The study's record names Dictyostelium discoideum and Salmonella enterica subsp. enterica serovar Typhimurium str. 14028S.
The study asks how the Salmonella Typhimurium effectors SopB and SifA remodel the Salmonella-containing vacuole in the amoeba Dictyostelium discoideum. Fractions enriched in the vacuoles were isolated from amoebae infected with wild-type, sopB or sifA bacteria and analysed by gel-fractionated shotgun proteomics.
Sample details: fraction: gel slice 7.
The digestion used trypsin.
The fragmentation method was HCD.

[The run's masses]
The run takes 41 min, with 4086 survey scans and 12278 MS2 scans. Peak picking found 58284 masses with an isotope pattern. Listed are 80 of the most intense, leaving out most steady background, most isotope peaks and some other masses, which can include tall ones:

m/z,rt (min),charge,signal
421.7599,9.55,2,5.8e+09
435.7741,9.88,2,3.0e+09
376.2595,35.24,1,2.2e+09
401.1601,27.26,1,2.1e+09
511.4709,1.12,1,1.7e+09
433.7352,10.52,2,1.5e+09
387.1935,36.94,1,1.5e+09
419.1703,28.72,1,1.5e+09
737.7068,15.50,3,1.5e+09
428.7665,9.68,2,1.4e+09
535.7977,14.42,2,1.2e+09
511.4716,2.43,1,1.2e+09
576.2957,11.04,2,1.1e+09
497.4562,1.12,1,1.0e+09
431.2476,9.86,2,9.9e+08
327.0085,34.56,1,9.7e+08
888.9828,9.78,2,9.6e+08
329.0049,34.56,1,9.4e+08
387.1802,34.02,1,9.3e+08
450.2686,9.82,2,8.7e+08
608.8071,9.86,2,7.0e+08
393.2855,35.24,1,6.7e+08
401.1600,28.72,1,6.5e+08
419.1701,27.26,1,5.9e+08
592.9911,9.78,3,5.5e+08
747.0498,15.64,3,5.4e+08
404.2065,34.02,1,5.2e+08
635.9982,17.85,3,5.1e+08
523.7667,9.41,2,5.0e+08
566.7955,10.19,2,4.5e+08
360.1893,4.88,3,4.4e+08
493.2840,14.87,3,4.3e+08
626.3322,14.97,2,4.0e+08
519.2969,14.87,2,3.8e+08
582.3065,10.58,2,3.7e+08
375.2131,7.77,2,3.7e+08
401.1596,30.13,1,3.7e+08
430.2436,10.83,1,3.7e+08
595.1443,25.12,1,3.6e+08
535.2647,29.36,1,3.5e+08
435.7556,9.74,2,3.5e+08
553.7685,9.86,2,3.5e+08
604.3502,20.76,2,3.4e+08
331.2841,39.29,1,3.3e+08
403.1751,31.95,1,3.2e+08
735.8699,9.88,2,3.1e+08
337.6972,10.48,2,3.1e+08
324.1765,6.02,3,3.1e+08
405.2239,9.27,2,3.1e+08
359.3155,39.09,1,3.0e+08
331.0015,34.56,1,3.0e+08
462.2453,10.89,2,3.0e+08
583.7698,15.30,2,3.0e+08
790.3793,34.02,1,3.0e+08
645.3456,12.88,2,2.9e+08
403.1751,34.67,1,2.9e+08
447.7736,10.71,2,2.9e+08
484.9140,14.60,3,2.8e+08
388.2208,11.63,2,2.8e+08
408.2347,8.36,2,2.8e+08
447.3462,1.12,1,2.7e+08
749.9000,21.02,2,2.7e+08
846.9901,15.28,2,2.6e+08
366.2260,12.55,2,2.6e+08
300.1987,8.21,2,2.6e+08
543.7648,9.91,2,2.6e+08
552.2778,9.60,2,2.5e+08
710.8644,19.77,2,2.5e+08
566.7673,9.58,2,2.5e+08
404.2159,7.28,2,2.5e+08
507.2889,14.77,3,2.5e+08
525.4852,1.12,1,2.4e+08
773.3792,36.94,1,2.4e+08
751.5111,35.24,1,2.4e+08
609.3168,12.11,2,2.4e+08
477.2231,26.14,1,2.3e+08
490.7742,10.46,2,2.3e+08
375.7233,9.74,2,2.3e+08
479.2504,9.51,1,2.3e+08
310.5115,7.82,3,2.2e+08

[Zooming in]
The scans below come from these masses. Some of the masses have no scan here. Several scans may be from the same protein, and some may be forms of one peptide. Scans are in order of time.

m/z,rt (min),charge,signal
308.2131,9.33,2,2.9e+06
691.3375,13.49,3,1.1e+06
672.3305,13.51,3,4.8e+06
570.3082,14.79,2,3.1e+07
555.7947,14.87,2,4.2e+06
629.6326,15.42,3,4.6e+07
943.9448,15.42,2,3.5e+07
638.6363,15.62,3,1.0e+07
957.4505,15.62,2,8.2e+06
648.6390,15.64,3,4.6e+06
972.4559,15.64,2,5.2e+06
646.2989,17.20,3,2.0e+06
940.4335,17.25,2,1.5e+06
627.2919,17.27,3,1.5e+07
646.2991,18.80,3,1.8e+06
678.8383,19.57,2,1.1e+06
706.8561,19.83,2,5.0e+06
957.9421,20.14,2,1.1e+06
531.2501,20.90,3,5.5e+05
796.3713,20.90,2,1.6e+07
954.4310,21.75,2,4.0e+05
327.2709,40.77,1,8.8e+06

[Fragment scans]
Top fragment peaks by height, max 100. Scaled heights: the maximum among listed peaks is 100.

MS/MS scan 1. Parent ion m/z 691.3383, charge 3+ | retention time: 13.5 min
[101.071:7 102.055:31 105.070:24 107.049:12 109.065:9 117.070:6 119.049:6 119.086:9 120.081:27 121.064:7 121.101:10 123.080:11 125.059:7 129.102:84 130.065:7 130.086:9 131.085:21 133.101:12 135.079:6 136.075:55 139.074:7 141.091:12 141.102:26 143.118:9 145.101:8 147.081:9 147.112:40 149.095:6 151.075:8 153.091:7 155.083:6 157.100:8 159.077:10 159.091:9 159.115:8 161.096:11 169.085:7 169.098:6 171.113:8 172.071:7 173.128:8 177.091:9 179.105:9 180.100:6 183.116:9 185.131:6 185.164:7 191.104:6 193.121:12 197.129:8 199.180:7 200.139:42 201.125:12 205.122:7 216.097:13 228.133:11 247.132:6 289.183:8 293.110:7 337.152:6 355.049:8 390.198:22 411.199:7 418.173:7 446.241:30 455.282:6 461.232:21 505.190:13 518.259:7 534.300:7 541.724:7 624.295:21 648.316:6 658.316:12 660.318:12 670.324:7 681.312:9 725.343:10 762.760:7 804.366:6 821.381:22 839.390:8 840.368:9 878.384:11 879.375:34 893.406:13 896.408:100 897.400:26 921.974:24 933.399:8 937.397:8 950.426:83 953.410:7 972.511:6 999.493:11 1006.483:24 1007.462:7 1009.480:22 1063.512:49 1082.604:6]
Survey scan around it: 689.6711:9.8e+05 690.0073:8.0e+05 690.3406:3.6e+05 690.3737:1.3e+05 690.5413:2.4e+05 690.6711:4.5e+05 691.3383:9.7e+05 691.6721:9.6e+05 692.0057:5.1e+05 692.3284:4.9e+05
Matched peaks: 147.112 y1 +K, 390.198 y3 +NE, 461.232 y4 +A, 624.295 y5 +Y, 725.343 y6 +T, 839.390 y7 +N, 896.408 y8 +G, 1009.480 y9 +L, 446.241 b3 +(cam)-KLM(ox), 658.316 b5 +PD, 821.381 b6 +Y, 411.199 b6(2+), 950.426 b7 +E, 1063.512 b8 +I, 129.102 y1-H2O, 130.086 y1-NH3, 878.384 y8-H2O, 879.375 y8-NH3, 141.102 b2-H2O(2+), 804.366 b6-NH3, 933.399 b7-NH3, 143.118 int LG-CO, 171.113 int LG, 172.071 int GN, 216.097 int NT, 293.110 int YE, 505.190 int PDYE, 102.055 imm(E), 136.075 imm(Y)
Best hit: (cam)-KLM(ox)PDYEILGNTYANEK
Chance of being right: 0.45
Runners-up: K(cam)LM(ox)PDYEILGNTYANEK (confidence 0.10); KLM(ox)PD(cam)YEILGNTYANEK (confidence 0.05); other (confidence 0.40)
Protein: Protein disulfide-isomerase 1 (pdi1, Q86IA3), if the peptide is right

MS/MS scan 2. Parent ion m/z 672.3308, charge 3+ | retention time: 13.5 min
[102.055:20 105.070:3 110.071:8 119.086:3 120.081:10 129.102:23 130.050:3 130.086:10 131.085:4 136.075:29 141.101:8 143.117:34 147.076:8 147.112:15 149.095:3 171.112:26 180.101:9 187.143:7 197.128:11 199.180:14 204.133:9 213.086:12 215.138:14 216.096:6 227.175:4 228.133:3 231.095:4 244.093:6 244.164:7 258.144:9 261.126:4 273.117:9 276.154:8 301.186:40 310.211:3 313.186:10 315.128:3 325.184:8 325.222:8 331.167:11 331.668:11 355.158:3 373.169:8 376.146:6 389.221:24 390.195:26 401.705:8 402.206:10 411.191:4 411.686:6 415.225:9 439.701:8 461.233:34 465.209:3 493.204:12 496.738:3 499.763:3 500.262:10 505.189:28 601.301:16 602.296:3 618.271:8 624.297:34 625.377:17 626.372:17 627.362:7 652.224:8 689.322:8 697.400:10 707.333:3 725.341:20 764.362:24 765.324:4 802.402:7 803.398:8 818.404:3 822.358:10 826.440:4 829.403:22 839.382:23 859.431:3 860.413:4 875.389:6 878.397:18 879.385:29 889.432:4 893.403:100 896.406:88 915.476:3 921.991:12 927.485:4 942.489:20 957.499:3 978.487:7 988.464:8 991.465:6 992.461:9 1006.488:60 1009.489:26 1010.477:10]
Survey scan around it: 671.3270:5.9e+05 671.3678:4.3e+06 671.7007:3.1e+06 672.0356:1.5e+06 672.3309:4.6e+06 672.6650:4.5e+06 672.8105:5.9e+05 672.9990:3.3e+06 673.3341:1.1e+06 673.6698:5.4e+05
Matched peaks: 147.112 y1 +K, 276.154 y2 +E, 390.195 y3 +N, 461.233 y4 +A, 624.297 y5 +Y, 725.341 y6 +T, 839.382 y7 +N, 896.406 y8 +G, 1009.489 y9 +L, 389.221 b3 +KLM(ox), 601.301 b5 +PD, 764.362 b6 +Y, 893.403 b7 +E, 1006.488 b8 +I, 129.102 y1-H2O, 130.086 y1-NH3, 258.144 y2-H2O, 373.169 y3-NH3, 707.333 y6-H2O, 822.358 y7-NH3, 411.191 y7-H2O(2+), 411.686 y7-NH3(2+), 878.397 y8-H2O, 879.385 y8-NH3, 439.701 y8-H2O(2+), 992.461 y9-NH3, 496.738 y9-NH3(2+), 325.222 b3-CH4SO, 829.403 b7-CH4SO, 875.389 b7-H2O, 942.489 b8-CH4SO, 978.487 a8, 143.117 int LG-CO, 171.112 int LG, 199.180 int IL-CO, 213.086 int PD, 216.096 int NT, 227.175 int IL, 244.093 int NE, 261.126 int LM(ox), 273.117 int GNT, 315.128 int ANE, 376.146 int PDY, 505.189 int PDYE, 618.271 int PDYEI, 102.055 imm(E), 136.075 imm(Y)
Best hit: KLM(ox)PDYEILGNTYANEK
Chance of being right: 0.99
Runners-up: nothing close
Protein: Protein disulfide-isomerase 1 (pdi1, Q86IA3)

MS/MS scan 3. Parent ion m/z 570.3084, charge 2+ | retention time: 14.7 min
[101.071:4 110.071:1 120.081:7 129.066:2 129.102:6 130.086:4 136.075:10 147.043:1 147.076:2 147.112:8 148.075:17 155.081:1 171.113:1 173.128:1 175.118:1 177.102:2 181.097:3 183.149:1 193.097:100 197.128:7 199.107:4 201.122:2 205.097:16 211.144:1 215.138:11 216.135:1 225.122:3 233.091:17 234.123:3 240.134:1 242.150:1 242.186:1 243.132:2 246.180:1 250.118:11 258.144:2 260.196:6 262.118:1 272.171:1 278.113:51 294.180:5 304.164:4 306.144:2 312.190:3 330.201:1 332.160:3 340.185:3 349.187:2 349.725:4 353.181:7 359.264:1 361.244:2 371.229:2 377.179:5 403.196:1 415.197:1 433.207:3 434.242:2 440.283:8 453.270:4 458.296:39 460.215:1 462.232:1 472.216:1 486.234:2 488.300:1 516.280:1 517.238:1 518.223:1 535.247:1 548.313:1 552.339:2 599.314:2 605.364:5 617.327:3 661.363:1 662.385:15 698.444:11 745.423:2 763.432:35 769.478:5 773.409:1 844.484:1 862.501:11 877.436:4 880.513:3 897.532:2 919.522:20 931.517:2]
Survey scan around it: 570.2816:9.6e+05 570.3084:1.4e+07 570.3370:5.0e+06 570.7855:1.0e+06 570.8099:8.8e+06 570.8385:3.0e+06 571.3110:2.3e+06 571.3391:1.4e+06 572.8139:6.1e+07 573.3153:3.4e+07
Matched peaks: 147.112 y1 +K, 260.196 y2 +L, 361.244 y3 +T, 458.296 y4 +P, 605.364 y5 +F, 662.385 y6 +G, 763.432 y7 +T, 862.501 y8 +V, 919.522 y9 +G, 278.113 b2 +(cam)-YG, 377.179 b3 +V, 535.247 b5 +TG, 129.102 y1-H2O, 130.086 y1-NH3, 242.186 y2-H2O, 440.283 y4-H2O, 294.180 y5-H2O(2+), 745.423 y7-H2O, 844.484 y8-H2O, 460.215 b4-H2O, 517.238 b5-H2O, 193.097 a1, 250.118 a2, 349.187 a3, 171.113 int PT-CO, 173.128 int VT-CO, 177.102 int GF-CO, 181.097 int PT-H2O, 197.128 int TL-H2O, 199.107 int PT, 201.122 int VT, 205.097 int GF, 215.138 int TL, 240.134 int GVT-H2O, 258.144 int GVT, 306.144 int TGF, 312.190 int PTL, 403.196 int TGFP, 120.081 imm(F), 136.075 imm(Y)
Best hit: (cam)-YGVTGFPTLK
Chance of being right: 0.85
Runners-up: other (confidence 0.15)
Protein: Protein disulfide-isomerase 1 (pdi1, Q86IA3)

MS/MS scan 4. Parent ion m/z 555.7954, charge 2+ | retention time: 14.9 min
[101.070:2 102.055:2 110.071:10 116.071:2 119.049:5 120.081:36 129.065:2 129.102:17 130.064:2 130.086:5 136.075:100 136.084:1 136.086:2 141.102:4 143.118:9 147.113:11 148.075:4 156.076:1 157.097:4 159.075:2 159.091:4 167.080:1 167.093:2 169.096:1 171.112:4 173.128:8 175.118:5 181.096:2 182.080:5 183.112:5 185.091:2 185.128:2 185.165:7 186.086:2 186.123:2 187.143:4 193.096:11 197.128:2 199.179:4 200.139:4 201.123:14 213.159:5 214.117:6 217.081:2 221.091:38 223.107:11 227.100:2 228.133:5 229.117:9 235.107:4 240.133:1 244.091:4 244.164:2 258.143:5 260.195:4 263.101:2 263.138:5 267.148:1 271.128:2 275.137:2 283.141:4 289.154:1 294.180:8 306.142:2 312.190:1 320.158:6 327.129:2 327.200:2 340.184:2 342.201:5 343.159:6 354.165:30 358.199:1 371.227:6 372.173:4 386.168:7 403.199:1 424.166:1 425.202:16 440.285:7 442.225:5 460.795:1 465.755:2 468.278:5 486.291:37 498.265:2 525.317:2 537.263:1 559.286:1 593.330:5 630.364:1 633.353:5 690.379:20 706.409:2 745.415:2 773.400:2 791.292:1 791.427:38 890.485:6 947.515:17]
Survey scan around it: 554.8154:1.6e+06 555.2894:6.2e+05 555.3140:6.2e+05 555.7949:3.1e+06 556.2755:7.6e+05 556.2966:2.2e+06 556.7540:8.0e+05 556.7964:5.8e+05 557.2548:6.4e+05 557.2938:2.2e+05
Compared with scan 3, this peptide measures about 29.03 Da lighter. The peaks in common include that scan's y1 and y2. Moved by the same mass: scan 3's y6 to 633.353 (y5 here), y9 to 890.485 (y8 here).
Matched peaks: 147.113 y1 +K, 260.195 y2 +L, 486.291 y4 +PT(fo), 633.353 y5 +F, 690.379 y6 +G, 791.427 y7 +T, 890.485 y8 +V, 947.515 y9 +G, 221.091 b2 +YG, 320.158 b3 +V, 129.102 y1-H2O, 130.086 y1-NH3, 371.227 y3-H2O, 468.278 y4-H2O, 465.755 y9-NH3(2+), 403.199 b4-H2O, 193.096 a2, 157.097 int GV, 159.075 int TG, 173.128 int VT-CO, 183.112 int VT-H2O, 201.123 int VT, 227.100 int PT(fo), 240.133 int GVT-H2O, 258.143 int GVT, 306.142 int TGF, 340.184 int PT(fo)L, 120.081 imm(F), 136.075 imm(Y)
Best hit: YGVTGFPT(fo)LK
Chance of being right: 0.90
Runners-up: nothing close
Protein: Protein disulfide-isomerase 1 (pdi1, Q86IA3)

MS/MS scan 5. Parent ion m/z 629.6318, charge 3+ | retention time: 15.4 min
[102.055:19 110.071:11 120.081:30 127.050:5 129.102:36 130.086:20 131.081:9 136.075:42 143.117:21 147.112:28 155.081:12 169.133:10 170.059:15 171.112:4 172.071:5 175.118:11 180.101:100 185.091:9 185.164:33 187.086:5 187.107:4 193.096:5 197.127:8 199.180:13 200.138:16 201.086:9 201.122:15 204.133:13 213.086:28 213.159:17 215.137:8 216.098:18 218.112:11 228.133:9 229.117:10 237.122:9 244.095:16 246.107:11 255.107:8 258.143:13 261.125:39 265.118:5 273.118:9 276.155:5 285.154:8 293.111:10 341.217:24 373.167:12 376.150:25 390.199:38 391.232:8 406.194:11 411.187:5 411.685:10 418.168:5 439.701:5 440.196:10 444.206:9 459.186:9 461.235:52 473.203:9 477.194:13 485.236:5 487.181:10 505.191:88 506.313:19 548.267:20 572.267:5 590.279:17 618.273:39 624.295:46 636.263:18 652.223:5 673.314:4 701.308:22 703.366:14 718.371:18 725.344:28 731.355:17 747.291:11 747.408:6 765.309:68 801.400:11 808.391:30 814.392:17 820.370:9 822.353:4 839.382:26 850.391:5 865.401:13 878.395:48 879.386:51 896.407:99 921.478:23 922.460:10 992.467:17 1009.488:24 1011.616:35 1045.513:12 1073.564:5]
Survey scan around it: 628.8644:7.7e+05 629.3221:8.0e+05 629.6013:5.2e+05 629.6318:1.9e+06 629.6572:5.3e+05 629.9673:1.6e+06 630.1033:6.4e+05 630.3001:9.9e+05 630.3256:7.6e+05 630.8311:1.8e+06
Against scan 2, the neutral mass is about 128.10 Da lighter. Recurring here: that scan's y2, y3, y4, y5, y6, y7, y8 and y9. Shifted by that mass: that scan's b3 to 261.125 (b2 here), b5 to 473.203 (b4 here), b6 to 636.263 (b5 here), b7 to 765.309 (b6 here), b8 to 878.395 (b7 here).
Matched peaks: 147.112 y1 +K, 276.155 y2 +E, 390.199 y3 +N, 461.235 y4 +A, 624.295 y5 +Y, 725.344 y6 +T, 839.382 y7 +N, 896.407 y8 +G, 1009.488 y9 +L, 261.125 b2 +LM(ox), 473.203 b4 +PD, 636.263 b5 +Y, 765.309 b6 +E, 878.395 b7 +I, 129.102 y1-H2O, 130.086 y1-NH3, 258.143 y2-H2O, 373.167 y3-NH3, 444.206 y4-NH3, 822.353 y7-NH3, 411.187 y7-H2O(2+), 411.685 y7-NH3(2+), 879.386 y8-NH3, 439.701 y8-H2O(2+), 440.196 y8-NH3(2+), 992.467 y9-NH3, 197.127 b2-CH4SO, 572.267 b5-CH4SO, 701.308 b6-CH4SO, 747.291 b6-H2O, 814.392 b7-CH4SO, 255.107 int GNT-H2O, 273.118 int GNT, 285.154 int LGN, 376.150 int PDY, 406.194 int YEI, 505.191 int PDYE, 618.273 int PDYEI, 731.355 int PDYEIL, 102.055 imm(E), 136.075 imm(Y)
Best hit: LM(ox)PDYEILGNTYANEK
Chance of being right: 0.99
Runners-up: nothing close
Protein: Protein disulfide-isomerase 1 (pdi1, Q86IA3)

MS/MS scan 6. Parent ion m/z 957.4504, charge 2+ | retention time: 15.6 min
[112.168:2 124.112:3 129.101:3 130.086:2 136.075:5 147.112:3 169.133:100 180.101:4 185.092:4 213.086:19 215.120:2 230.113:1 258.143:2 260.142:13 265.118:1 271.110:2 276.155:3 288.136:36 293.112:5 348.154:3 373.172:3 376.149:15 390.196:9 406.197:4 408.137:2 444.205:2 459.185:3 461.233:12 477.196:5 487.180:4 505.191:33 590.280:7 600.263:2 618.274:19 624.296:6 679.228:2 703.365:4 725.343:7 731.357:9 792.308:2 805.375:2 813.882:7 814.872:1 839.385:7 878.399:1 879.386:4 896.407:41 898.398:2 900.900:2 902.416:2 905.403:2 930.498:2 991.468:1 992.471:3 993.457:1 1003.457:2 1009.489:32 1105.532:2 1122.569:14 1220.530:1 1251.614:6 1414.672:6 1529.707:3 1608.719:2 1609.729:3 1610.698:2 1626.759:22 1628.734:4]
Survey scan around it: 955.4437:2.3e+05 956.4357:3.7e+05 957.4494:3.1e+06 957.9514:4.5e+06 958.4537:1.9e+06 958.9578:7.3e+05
Matched peaks: 147.112 y1 +K, 276.155 y2 +E, 390.196 y3 +N, 461.233 y4 +A, 624.296 y5 +Y, 725.343 y6 +T, 839.385 y7 +N, 896.407 y8 +G, 1009.489 y9 +L, 1122.569 y10 +I, 1251.614 y11 +E, 1414.672 y12 +Y, 1529.707 y13 +D, 1626.759 y14 +P, 813.882 y14(2+), 288.136 b2 +(carb)-LM, 905.403 b7, 130.086 y1-NH3, 258.143 y2-H2O, 373.172 y3-NH3, 444.205 y4-NH3, 878.399 y8-H2O, 879.386 y8-NH3, 992.471 y9-NH3, 1609.729 y14-NH3, 805.375 y14-NH3(2+), 129.101 a1, 260.142 a2, 185.092 int PD-CO, 213.086 int PD, 265.118 int TY, 293.112 int YE, 376.149 int PDY, 406.197 int YEI, 408.137 int DYE, 505.191 int PDYE, 618.274 int PDYEI, 731.357 int PDYEIL, 136.075 imm(Y)
Best hit: (carb)-LMPDYEILGNTYANEK
Chance of being right: 0.30
Runners-up: other (confidence 0.70)
Protein: Protein disulfide-isomerase 1 (pdi1, Q86IA3), if the peptide is right

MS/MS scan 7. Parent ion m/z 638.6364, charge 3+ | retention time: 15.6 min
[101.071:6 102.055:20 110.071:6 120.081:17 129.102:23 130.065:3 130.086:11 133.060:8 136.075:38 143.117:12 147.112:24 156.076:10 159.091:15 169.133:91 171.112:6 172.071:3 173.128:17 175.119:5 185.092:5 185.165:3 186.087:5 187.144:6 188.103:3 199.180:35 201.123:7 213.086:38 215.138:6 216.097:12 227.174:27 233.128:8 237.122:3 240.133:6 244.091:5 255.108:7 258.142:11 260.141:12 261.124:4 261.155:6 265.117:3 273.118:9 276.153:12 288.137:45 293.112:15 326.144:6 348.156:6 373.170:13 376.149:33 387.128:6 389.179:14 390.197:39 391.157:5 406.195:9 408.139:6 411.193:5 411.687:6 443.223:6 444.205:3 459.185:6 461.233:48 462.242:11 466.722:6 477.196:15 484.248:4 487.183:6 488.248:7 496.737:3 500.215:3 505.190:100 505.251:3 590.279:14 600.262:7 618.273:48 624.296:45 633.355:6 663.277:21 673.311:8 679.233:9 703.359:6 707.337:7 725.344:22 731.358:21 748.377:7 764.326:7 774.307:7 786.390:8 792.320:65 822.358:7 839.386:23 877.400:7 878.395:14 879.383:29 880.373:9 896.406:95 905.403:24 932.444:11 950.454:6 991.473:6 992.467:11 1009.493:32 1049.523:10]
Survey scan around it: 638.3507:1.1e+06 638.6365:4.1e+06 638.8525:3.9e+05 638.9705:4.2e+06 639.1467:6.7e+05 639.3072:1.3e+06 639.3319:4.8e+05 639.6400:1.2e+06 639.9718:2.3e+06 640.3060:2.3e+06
Compared with scan 5, this peptide measures about 27.01 Da heavier. Shared peaks include that scan's y2, y3, y4, y5, y6, y7, y8 and y9. Moved by the same mass: that scan's b2 to 288.137, b4 to 500.215, b5 to 663.277, b6 to 792.320, b7 to 905.403.
Matched peaks: 147.112 y1 +K, 276.153 y2 +E, 390.197 y3 +N, 461.233 y4 +A, 624.296 y5 +Y, 725.344 y6 +T, 839.386 y7 +N, 896.406 y8 +G, 1009.493 y9 +L, 505.251 y9(2+), 288.137 b2 +(carb)-LM, 500.215 b4 +PD, 663.277 b5 +Y, 792.320 b6 +E, 905.403 b7 +I, 130.086 y1-NH3, 258.142 y2-H2O, 373.170 y3-NH3, 443.223 y4-H2O, 444.205 y4-NH3, 707.337 y6-H2O, 822.358 y7-NH3, 411.193 y7-H2O(2+), 411.687 y7-NH3(2+), 878.395 y8-H2O, 879.383 y8-NH3, 991.473 y9-H2O, 992.467 y9-NH3, 496.737 y9-NH3(2+), 774.307 b6-H2O, 129.102 a1, 260.141 a2, 764.326 a6, 143.117 int LG-CO, 171.112 int LG, 172.071 int GN, 185.092 int PD-CO, 186.087 int AN, 188.103 int NT-CO, 199.180 int IL-CO, 213.086 int PD, 216.097 int NT, 227.174 int IL, 237.122 int TY-CO, 244.091 int NE, 255.108 int GNT-H2O, 265.117 int TY, 273.118 int GNT, 293.112 int YE, 376.149 int PDY, 406.195 int YEI, 408.139 int DYE, 505.190 int PDYE, 618.273 int PDYEI, 731.358 int PDYEIL, 102.055 imm(E), 136.075 imm(Y)
Best hit: (carb)-LMPDYEILGNTYANEK
Chance of being right: 0.80
Runners-up: other (confidence 0.20)
Protein: Protein disulfide-isomerase 1 (pdi1, Q86IA3), if the peptide is right

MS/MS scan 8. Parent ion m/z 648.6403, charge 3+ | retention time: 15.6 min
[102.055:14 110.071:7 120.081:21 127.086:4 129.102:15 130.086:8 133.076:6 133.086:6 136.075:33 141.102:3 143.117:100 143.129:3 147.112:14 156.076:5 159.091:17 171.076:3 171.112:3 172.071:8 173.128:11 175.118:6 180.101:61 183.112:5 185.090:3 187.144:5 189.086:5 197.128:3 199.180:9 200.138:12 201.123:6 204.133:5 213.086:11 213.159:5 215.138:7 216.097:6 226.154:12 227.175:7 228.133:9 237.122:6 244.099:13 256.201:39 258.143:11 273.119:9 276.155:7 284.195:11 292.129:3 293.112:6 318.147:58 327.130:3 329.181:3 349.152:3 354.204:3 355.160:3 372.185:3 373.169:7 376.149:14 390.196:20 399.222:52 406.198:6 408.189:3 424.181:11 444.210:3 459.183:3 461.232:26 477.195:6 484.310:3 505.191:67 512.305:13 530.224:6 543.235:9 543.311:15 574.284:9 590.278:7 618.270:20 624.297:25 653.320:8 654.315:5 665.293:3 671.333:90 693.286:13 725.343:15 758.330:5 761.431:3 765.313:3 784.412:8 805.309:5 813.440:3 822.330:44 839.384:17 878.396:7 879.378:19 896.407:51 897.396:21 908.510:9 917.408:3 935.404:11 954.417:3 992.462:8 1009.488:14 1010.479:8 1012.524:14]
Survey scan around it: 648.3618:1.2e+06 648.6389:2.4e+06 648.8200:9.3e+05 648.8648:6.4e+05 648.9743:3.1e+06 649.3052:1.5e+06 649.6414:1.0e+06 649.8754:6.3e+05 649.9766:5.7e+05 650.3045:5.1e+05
Against scan 5, this peptide measures about 57.03 Da heavier. The peaks in common include scan 5's y2, y3, y4, y5, y6, y7, y8 and y9. Shifted by that mass: that scan's b2 to 318.147, b4 to 530.224, b5 to 693.286, b6 to 822.330, b7 to 935.404.
Matched peaks: 147.112 y1 +K, 276.155 y2 +E, 390.196 y3 +N, 461.232 y4 +A, 624.297 y5 +Y, 725.343 y6 +T, 839.384 y7 +N, 896.407 y8 +G, 1009.488 y9 +L, 171.112 b1 +(cam)-L, 318.147 b2 +M(ox), 530.224 b4 +PD, 693.286 b5 +Y, 822.330 b6 +E, 935.404 b7 +I, 129.102 y1-H2O, 130.086 y1-NH3, 258.143 y2-H2O, 372.185 y3-H2O, 373.169 y3-NH3, 444.210 y4-NH3, 878.396 y8-H2O, 879.378 y8-NH3, 992.462 y9-NH3, 758.330 b6-CH4SO, 917.408 b7-H2O, 143.117 a1, 665.293 a5, 273.119 int GNT, 284.195 int ILG, 349.152 int YAN, 376.149 int PDY, 406.198 int YEI, 505.191 int PDYE, 618.270 int PDYEI, 102.055 imm(E), 136.075 imm(Y)
Best hit: (cam)-LM(ox)PDYEILGNTYANEK
Chance of being right: 0.90
Runners-up: nothing close
Protein: Protein disulfide-isomerase 1 (pdi1, Q86IA3)

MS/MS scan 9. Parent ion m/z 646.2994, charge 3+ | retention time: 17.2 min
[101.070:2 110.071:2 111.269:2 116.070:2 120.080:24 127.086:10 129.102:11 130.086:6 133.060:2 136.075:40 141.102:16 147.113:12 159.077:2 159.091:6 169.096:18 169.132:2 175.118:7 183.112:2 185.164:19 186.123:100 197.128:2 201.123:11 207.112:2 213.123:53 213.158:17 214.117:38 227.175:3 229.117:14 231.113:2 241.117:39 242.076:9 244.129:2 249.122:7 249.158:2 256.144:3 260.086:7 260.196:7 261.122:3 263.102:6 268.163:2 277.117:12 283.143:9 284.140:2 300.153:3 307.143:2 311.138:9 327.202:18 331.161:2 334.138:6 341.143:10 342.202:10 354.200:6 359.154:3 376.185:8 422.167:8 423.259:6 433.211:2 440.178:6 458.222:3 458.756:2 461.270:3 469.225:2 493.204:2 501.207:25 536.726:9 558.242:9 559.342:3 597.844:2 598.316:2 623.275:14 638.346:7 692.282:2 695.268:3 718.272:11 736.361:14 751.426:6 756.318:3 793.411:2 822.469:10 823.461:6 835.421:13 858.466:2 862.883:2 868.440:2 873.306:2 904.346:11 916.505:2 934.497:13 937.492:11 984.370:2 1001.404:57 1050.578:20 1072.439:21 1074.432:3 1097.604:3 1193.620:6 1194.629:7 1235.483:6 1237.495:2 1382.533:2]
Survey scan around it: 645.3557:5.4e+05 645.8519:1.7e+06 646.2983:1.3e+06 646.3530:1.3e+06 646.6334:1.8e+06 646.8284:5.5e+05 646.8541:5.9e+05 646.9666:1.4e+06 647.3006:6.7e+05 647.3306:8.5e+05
Matched peaks: 147.113 y1 +K, 307.143 y2 +C(cam), 558.242 y4 +GH(cam), 718.272 y5 +C(cam), 904.346 y6 +W, 1001.404 y7 +P, 501.207 y7(2+), 1072.439 y8 +A, 536.726 y8(2+), 756.318 y11(2+) +EFY, 214.117 b2 +NV, 327.202 b3 +L, 129.102 y1-H2O, 130.086 y1-NH3, 984.370 y7-NH3, 186.123 a2, 141.102 int AP-CO, 169.096 int AP, 185.164 int VL-CO, 201.123 int VE-CO, 213.158 int VL, 229.117 int VE, 249.122 int EF-CO, 256.144 int PW-CO, 277.117 int EF, 283.143 int FY-CO, 284.140 int PW, 311.138 int FY, 342.202 int LVE, 376.185 int VEF, 422.167 int EFY-H2O, 440.178 int EFY, 695.268 int PWC(cam)GH(cam), 110.071 imm(H), 120.080 imm(F), 136.075 imm(Y), 159.091 imm(W)
Best hit: NVLVEFYAPWC(cam)GH(cam)C(cam)K
Chance of being right: 0.75
Runners-up: other (confidence 0.25)
Protein: Protein disulfide-isomerase 1 (pdi1, Q86IA3), if the peptide is right

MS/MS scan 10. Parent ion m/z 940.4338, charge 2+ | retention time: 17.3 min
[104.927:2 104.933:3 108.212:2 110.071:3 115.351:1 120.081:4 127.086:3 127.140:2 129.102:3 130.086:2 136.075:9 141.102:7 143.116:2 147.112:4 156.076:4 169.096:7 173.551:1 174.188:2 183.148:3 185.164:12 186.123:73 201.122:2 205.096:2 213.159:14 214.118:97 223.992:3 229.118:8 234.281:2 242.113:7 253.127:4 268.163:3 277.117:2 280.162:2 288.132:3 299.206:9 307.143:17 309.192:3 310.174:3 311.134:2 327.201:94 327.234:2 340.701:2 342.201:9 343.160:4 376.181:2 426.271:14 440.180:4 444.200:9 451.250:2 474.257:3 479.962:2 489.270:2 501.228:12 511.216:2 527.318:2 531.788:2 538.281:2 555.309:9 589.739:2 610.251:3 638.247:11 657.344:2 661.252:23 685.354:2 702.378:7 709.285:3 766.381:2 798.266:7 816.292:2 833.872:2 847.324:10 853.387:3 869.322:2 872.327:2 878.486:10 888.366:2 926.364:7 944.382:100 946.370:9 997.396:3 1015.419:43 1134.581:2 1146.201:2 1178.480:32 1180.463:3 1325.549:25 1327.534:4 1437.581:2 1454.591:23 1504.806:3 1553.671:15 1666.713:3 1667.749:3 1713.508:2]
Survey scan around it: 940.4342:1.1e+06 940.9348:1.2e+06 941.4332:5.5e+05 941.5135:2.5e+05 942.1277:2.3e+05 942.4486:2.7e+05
Matched peaks: 147.112 y1 +K, 307.143 y2 +C(cam), 444.200 y3 +H, 661.252 y5 +C(cam)G, 847.324 y6 +W, 944.382 y7 +P, 1015.419 y8 +A, 1178.480 y9 +Y, 589.739 y9(2+), 1325.549 y10 +F, 1454.591 y11 +E, 1553.671 y12 +V, 833.872 y13(2+) +L, 214.118 b2 +NV, 327.201 b3 +L, 426.271 b4 +V, 555.309 b5 +E, 702.378 b6 +F, 129.102 y1-H2O, 130.086 y1-NH3, 309.192 b3-H2O, 310.174 b3-NH3, 538.281 b5-NH3, 685.354 b6-NH3, 186.123 a2, 299.206 a3, 527.318 a5, 141.102 int AP-CO, 169.096 int AP, 185.164 int VL-CO, 201.122 int VE-CO, 213.159 int VL, 229.118 int VE, 277.117 int EF, 342.201 int LVE, 440.180 int EFY, 489.270 int LVEF, 511.216 int EFYA, 638.247 int PWC(cam)GH, 110.071 imm(H), 120.081 imm(F), 136.075 imm(Y)
Best hit: NVLVEFYAPWC(cam)GHC(cam)K
Chance of being right: 0.99
Runners-up: nothing close
Protein: Protein disulfide-isomerase 1 (pdi1, Q86IA3)

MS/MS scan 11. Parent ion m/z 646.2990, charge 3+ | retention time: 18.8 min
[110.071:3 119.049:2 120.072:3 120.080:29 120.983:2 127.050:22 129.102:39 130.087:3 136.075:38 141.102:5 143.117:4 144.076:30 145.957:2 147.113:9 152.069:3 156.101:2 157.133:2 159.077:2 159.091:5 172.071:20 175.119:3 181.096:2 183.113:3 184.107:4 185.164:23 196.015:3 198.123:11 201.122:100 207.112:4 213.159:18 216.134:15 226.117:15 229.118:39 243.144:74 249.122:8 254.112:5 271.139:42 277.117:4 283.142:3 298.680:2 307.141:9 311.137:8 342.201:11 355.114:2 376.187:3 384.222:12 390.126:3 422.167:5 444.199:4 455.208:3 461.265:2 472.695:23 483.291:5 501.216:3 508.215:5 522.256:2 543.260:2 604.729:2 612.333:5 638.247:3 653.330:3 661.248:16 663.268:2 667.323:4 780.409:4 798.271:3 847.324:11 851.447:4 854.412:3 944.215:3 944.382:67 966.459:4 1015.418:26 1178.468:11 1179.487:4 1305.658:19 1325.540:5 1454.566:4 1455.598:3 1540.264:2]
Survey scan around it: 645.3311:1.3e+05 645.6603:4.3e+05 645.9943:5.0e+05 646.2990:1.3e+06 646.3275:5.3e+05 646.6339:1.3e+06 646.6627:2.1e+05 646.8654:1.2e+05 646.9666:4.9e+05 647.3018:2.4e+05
Relative to scan 10, the neutral mass is about 57.02 Da heavier. Shared peaks include scan 10's y2, y3, y5, y6, y7, y8, y9 and y10. Shifted by that mass: that scan's b2 to 271.139, b3 to 384.222, b4 to 483.291, b5 to 612.333.
Matched peaks: 147.113 y1 +K, 307.141 y2 +C(cam), 444.199 y3 +H, 501.216 y4 +G, 661.248 y5 +C(cam), 847.324 y6 +W, 944.382 y7 +P, 472.695 y7(2+), 1015.418 y8 +A, 508.215 y8(2+), 1178.468 y9 +Y, 1325.540 y10 +F, 663.268 y10(2+), 172.071 b1 +(cam)-N, 271.139 b2 +V, 384.222 b3 +L, 483.291 b4 +V, 612.333 b5 +E, 129.102 y1-H2O, 130.087 y1-NH3, 254.112 b2-NH3, 144.076 a1, 243.144 a2, 185.164 int VL-CO, 201.122 int VE-CO, 213.159 int VL, 229.118 int VE, 249.122 int EF-CO, 277.117 int EF, 283.142 int FY-CO, 311.137 int FY, 342.201 int LVE, 355.114 int C(cam)GH, 376.187 int VEF, 638.247 int PWC(cam)GH, 798.271 int PWC(cam)GHC(cam), 110.071 imm(H), 120.080 imm(F), 136.075 imm(Y), 159.091 imm(W)
Best hit: (cam)-NVLVEFYAPWC(cam)GHC(cam)K
Chance of being right: 0.90
Runners-up: nothing close
Protein: Protein disulfide-isomerase 1 (pdi1, Q86IA3)

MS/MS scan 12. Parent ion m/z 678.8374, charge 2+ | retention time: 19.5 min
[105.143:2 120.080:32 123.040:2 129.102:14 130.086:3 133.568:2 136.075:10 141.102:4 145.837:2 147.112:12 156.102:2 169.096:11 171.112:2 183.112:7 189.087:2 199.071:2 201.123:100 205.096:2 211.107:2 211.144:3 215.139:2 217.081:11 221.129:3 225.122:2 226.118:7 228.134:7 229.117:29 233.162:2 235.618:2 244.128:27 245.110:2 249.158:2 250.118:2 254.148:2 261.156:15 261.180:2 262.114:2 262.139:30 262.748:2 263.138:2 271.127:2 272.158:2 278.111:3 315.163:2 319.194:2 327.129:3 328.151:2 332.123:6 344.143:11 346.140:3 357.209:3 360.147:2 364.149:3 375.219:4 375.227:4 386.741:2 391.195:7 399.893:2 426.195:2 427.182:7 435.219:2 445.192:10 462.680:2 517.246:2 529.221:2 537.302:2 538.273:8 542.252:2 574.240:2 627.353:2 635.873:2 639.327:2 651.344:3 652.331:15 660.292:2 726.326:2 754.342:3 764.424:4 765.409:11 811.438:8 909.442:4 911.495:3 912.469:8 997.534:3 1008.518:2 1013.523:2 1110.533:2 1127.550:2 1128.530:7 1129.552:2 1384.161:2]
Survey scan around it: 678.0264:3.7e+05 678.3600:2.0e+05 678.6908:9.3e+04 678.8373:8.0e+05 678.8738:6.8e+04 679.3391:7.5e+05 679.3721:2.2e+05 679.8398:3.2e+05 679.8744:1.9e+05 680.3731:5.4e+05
Matched peaks: 147.112 y1 +K, 261.156 y2 +N, 537.302 y4 +YI, 652.331 y5 +N(deam), 765.409 y6 +I, 912.469 y7 +F, 1013.523 y8 +T, 229.117 b2 +DL, 344.143 b3 +D, 445.192 b4 +T, 129.102 y1-H2O, 130.086 y1-NH3, 244.128 y2-NH3, 357.209 y3-NH3, 1110.533 y9-H2O, 211.107 b2-H2O, 427.182 b4-H2O, 574.240 b5-H2O, 201.123 a2, 189.087 int DT-CO, 199.071 int DT-H2O, 217.081 int DT, 228.134 int IN, 346.140 int DTF-H2O, 364.149 int DTF, 391.195 int YIN, 120.080 imm(F), 136.075 imm(Y)
Best hit: DLDTFIN(deam)YINK
Chance of being right: 0.60
Runners-up: DLDTFINYIN(deam)K (confidence 0.35)
Protein: Protein disulfide-isomerase 1 (pdi1, Q86IA3)

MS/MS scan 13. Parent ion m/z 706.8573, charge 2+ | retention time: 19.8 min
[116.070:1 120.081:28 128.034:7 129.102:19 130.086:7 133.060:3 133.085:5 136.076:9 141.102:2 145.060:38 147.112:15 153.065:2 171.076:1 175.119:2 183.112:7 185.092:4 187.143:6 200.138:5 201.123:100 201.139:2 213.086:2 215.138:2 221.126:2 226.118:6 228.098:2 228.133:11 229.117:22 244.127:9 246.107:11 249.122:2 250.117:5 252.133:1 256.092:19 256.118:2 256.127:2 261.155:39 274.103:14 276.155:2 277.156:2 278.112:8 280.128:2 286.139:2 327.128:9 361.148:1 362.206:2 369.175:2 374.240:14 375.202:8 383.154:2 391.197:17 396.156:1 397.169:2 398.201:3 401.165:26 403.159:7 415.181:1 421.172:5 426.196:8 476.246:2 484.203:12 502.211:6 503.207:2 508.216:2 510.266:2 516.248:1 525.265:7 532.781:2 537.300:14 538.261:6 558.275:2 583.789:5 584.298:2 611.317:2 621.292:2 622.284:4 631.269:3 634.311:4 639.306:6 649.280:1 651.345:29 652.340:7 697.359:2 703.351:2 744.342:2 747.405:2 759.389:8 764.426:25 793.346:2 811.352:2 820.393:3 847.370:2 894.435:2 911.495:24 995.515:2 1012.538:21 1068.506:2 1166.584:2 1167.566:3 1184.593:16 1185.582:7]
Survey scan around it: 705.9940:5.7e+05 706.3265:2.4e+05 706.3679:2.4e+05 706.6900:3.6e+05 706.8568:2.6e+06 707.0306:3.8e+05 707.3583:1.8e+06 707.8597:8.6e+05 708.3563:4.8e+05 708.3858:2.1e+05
Matched peaks: 147.112 y1 +K, 261.155 y2 +N, 374.240 y3 +I, 537.300 y4 +Y, 651.345 y5 +N, 764.426 y6 +I, 911.495 y7 +F, 1012.538 y8 +T, 1184.593 y9 +D(cam), 229.117 b2 +DL, 401.165 b3 +D(cam), 502.211 b4 +T, 649.280 b5 +F, 129.102 y1-H2O, 130.086 y1-NH3, 244.127 y2-NH3, 634.311 y5-NH3, 747.405 y6-NH3, 995.515 y8-NH3, 1166.584 y9-H2O, 1167.566 y9-NH3, 583.789 y9-H2O(2+), 383.154 b3-H2O, 484.203 b4-H2O, 631.269 b5-H2O, 201.123 a2, 200.138 int IN-CO, 221.126 int TF-CO, 228.133 int IN, 246.107 int D(cam)T-CO, 249.122 int TF, 250.117 int NY-CO, 256.092 int D(cam)T-H2O, 274.103 int D(cam)T, 277.156 int YI, 278.112 int NY, 286.139 int LD(cam), 362.206 int TFI, 375.202 int FIN, 391.197 int INY, 403.159 int D(cam)TF-H2O, 421.172 int D(cam)TF, 476.246 int TFIN, 538.261 int FINY, 120.081 imm(F), 136.076 imm(Y)
Best hit: DLD(cam)TFINYINK
Chance of being right: 0.90
Runners-up: nothing close
Protein: Protein disulfide-isomerase 1 (pdi1, Q86IA3)

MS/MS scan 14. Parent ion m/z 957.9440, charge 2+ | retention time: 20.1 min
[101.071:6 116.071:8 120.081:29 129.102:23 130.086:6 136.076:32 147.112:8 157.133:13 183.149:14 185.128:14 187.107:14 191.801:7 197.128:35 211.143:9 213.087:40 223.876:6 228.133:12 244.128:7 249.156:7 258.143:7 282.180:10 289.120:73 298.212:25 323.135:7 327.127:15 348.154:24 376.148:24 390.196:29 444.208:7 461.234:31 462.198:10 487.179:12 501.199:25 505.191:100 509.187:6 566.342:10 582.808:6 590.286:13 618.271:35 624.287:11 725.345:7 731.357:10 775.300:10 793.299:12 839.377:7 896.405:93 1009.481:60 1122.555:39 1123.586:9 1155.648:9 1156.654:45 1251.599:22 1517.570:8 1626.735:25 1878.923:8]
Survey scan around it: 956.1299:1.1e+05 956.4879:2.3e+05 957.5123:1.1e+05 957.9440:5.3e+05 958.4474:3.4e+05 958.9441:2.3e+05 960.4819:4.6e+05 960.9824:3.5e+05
Against scan 5, this peptide measures about 28.00 Da heavier. Recurring here: that scan's y1, y3, y4, y5, y6, y7, y8 and y9. Moved by the same mass: scan 5's b2 to 289.120, b4 to 501.199, b6 to 793.299.
Matched peaks: 147.112 y1 +K, 390.196 y3 +NE, 461.234 y4 +A, 624.287 y5 +Y, 725.345 y6 +T, 839.377 y7 +N, 896.405 y8 +G, 1009.481 y9 +L, 1122.555 y10 +I, 1251.599 y11 +E, 1626.735 y14 +PDY, 289.120 b2 +(fo)-LM(ox), 501.199 b4 +PD, 793.299 b6 +YE, 129.102 y1-H2O, 130.086 y1-NH3, 258.143 y2-H2O, 444.208 y4-NH3, 775.300 b6-H2O, 213.087 int PD, 376.148 int PDY, 505.191 int PDYE, 618.271 int PDYEI, 731.357 int PDYEIL, 136.076 imm(Y)
Best hit: (fo)-LM(ox)PDYEILGNTYANEK
Chance of being right: 0.90
Runners-up: nothing close
Protein: Protein disulfide-isomerase 1 (pdi1, Q86IA3)

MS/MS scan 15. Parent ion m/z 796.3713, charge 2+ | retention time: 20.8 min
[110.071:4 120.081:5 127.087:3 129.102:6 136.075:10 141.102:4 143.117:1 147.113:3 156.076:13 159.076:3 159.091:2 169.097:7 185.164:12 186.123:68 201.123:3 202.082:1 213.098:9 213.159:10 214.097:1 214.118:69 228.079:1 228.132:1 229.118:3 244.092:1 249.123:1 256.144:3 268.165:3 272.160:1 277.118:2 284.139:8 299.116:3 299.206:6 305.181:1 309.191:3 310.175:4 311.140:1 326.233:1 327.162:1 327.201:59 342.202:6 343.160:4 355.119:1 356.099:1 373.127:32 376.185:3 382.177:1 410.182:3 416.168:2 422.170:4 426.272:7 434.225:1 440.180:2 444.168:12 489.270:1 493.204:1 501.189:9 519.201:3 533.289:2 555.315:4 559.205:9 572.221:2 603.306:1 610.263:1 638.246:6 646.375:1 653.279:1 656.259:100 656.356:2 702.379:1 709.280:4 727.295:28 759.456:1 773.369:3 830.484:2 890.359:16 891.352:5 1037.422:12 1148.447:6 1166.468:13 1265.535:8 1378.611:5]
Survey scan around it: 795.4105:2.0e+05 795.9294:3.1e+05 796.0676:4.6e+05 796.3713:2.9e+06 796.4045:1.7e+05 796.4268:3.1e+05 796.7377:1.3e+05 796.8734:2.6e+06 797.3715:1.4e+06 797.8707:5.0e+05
Compared with scan 10, this peptide measures about 288.12 Da lighter. Shared peaks include that scan's b2, b3, b4, b5 and b6. Moved by the same mass: that scan's y3 to 156.076 (y1 here), y5 to 373.127 (y3 here), y6 to 559.205 (y4 here), y7 to 656.259 (y5 here), y8 to 727.295 (y6 here).
Matched peaks: 156.076 y1 +H, 213.098 y2 +G, 373.127 y3 +C(cam), 559.205 y4 +W, 656.259 y5 +P, 727.295 y6 +A, 890.359 y7 +Y, 1037.422 y8 +F, 1166.468 y9 +E, 1265.535 y10 +V, 1378.611 y11 +L, 214.118 b2 +NV, 327.201 b3 +L, 426.272 b4 +V, 555.315 b5 +E, 702.379 b6 +F, 355.119 y3-H2O, 1148.447 y9-H2O, 309.191 b3-H2O, 310.175 b3-NH3, 186.123 a2, 299.206 a3, 141.102 int AP-CO, 169.097 int AP, 185.164 int VL-CO, 201.123 int VE-CO, 213.159 int VL, 229.118 int VE, 249.123 int EF-CO, 256.144 int PW-CO, 277.118 int EF, 284.139 int PW, 311.140 int FY, 342.202 int LVE, 376.185 int VEF, 382.177 int FYA, 422.170 int EFY-H2O, 440.180 int EFY, 444.168 int PWC(cam), 489.270 int LVEF, 501.189 int PWC(cam)G, 110.071 imm(H), 120.081 imm(F), 136.075 imm(Y), 159.091 imm(W)
Best hit: NVLVEFYAPWC(cam)GH
Chance of being right: 0.99
Runners-up: nothing close
Protein: Protein disulfide-isomerase 1 (pdi1, Q86IA3)

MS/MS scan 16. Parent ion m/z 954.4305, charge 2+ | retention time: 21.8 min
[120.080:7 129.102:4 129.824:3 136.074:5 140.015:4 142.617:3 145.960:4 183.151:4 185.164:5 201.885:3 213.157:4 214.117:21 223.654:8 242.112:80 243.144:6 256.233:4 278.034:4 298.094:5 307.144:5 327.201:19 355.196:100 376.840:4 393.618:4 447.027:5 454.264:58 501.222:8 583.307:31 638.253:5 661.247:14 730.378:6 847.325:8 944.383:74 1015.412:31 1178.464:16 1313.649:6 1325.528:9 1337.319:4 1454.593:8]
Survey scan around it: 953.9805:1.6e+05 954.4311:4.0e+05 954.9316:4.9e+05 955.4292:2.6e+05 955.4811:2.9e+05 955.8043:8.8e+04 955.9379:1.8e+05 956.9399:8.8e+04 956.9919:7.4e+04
Compared with scan 10, the neutral mass is about 27.99 Da heavier. Shared peaks include scan 10's y2, y5, y6, y7, y8 and y11. Shifted by that mass: that scan's b2 to 242.112, b3 to 355.196, b4 to 454.264, b5 to 583.307, b6 to 730.378.
Matched peaks: 307.144 y2 +C(cam)K, 501.222 y4 +GH, 661.247 y5 +C(cam), 847.325 y6 +W, 944.383 y7 +P, 1015.412 y8 +A, 1454.593 y11 +EFY, 242.112 b2 +(fo)-NV, 355.196 b3 +L, 454.264 b4 +V, 583.307 b5 +E, 730.378 b6 +F, 129.102 y1-H2O, 214.117 a2, 327.201 a3, 185.164 int VL-CO, 213.157 int VL, 298.094 int HC(cam), 120.080 imm(F), 136.074 imm(Y)
Best hit: (fo)-NVLVEFYAPWC(cam)GHC(cam)K
Chance of being right: 0.90
Runners-up: nothing close
Protein: Protein disulfide-isomerase 1 (pdi1, Q86IA3)

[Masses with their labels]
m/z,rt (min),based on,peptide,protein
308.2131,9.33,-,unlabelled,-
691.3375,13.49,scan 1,(cam)-KLM(ox)PDYEILGNTYANEK (only a guess),"pdi1, if the peptide is right"
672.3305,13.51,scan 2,KLM(ox)PDYEILGNTYANEK,pdi1
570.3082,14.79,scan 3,(cam)-YGVTGFPTLK,pdi1
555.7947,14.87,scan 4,YGVTGFPT(fo)LK,pdi1
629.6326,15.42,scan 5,LM(ox)PDYEILGNTYANEK,pdi1
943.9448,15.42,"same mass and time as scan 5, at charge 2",LM(ox)PDYEILGNTYANEK,pdi1
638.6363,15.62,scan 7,(carb)-LMPDYEILGNTYANEK (uncertain),"pdi1, if the peptide is right"
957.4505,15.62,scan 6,(carb)-LMPDYEILGNTYANEK (only a guess),"pdi1, if the peptide is right"
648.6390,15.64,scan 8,(cam)-LM(ox)PDYEILGNTYANEK,pdi1
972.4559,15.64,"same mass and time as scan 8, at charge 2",(cam)-LM(ox)PDYEILGNTYANEK,pdi1
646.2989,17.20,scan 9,NVLVEFYAPWC(cam)GH(cam)C(cam)K (uncertain),"pdi1, if the peptide is right"
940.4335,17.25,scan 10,NVLVEFYAPWC(cam)GHC(cam)K,pdi1
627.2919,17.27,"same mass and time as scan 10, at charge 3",NVLVEFYAPWC(cam)GHC(cam)K,pdi1
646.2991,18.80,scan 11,(cam)-NVLVEFYAPWC(cam)GHC(cam)K,pdi1
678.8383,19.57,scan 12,DLDTFIN(deam)YINK (site uncertain),pdi1
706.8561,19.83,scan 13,DLD(cam)TFINYINK,pdi1
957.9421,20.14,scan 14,(fo)-LM(ox)PDYEILGNTYANEK,pdi1
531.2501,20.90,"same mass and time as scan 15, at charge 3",NVLVEFYAPWC(cam)GH,pdi1
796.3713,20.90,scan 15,NVLVEFYAPWC(cam)GH,pdi1
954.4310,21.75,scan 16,(fo)-NVLVEFYAPWC(cam)GHC(cam)K,pdi1
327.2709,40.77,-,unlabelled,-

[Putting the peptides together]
- Scans 2, 3, 4, 5, 8, 10, 11, 12, 13, 14, 15 and 16: 6 peptides of Protein disulfide-isomerase 1 (pdi1, Q86IA3). These scans cover residues 162-193, 214-223 and 240-250 of its 363 residues. Scans 1, 6, 7 and 9 may belong here too.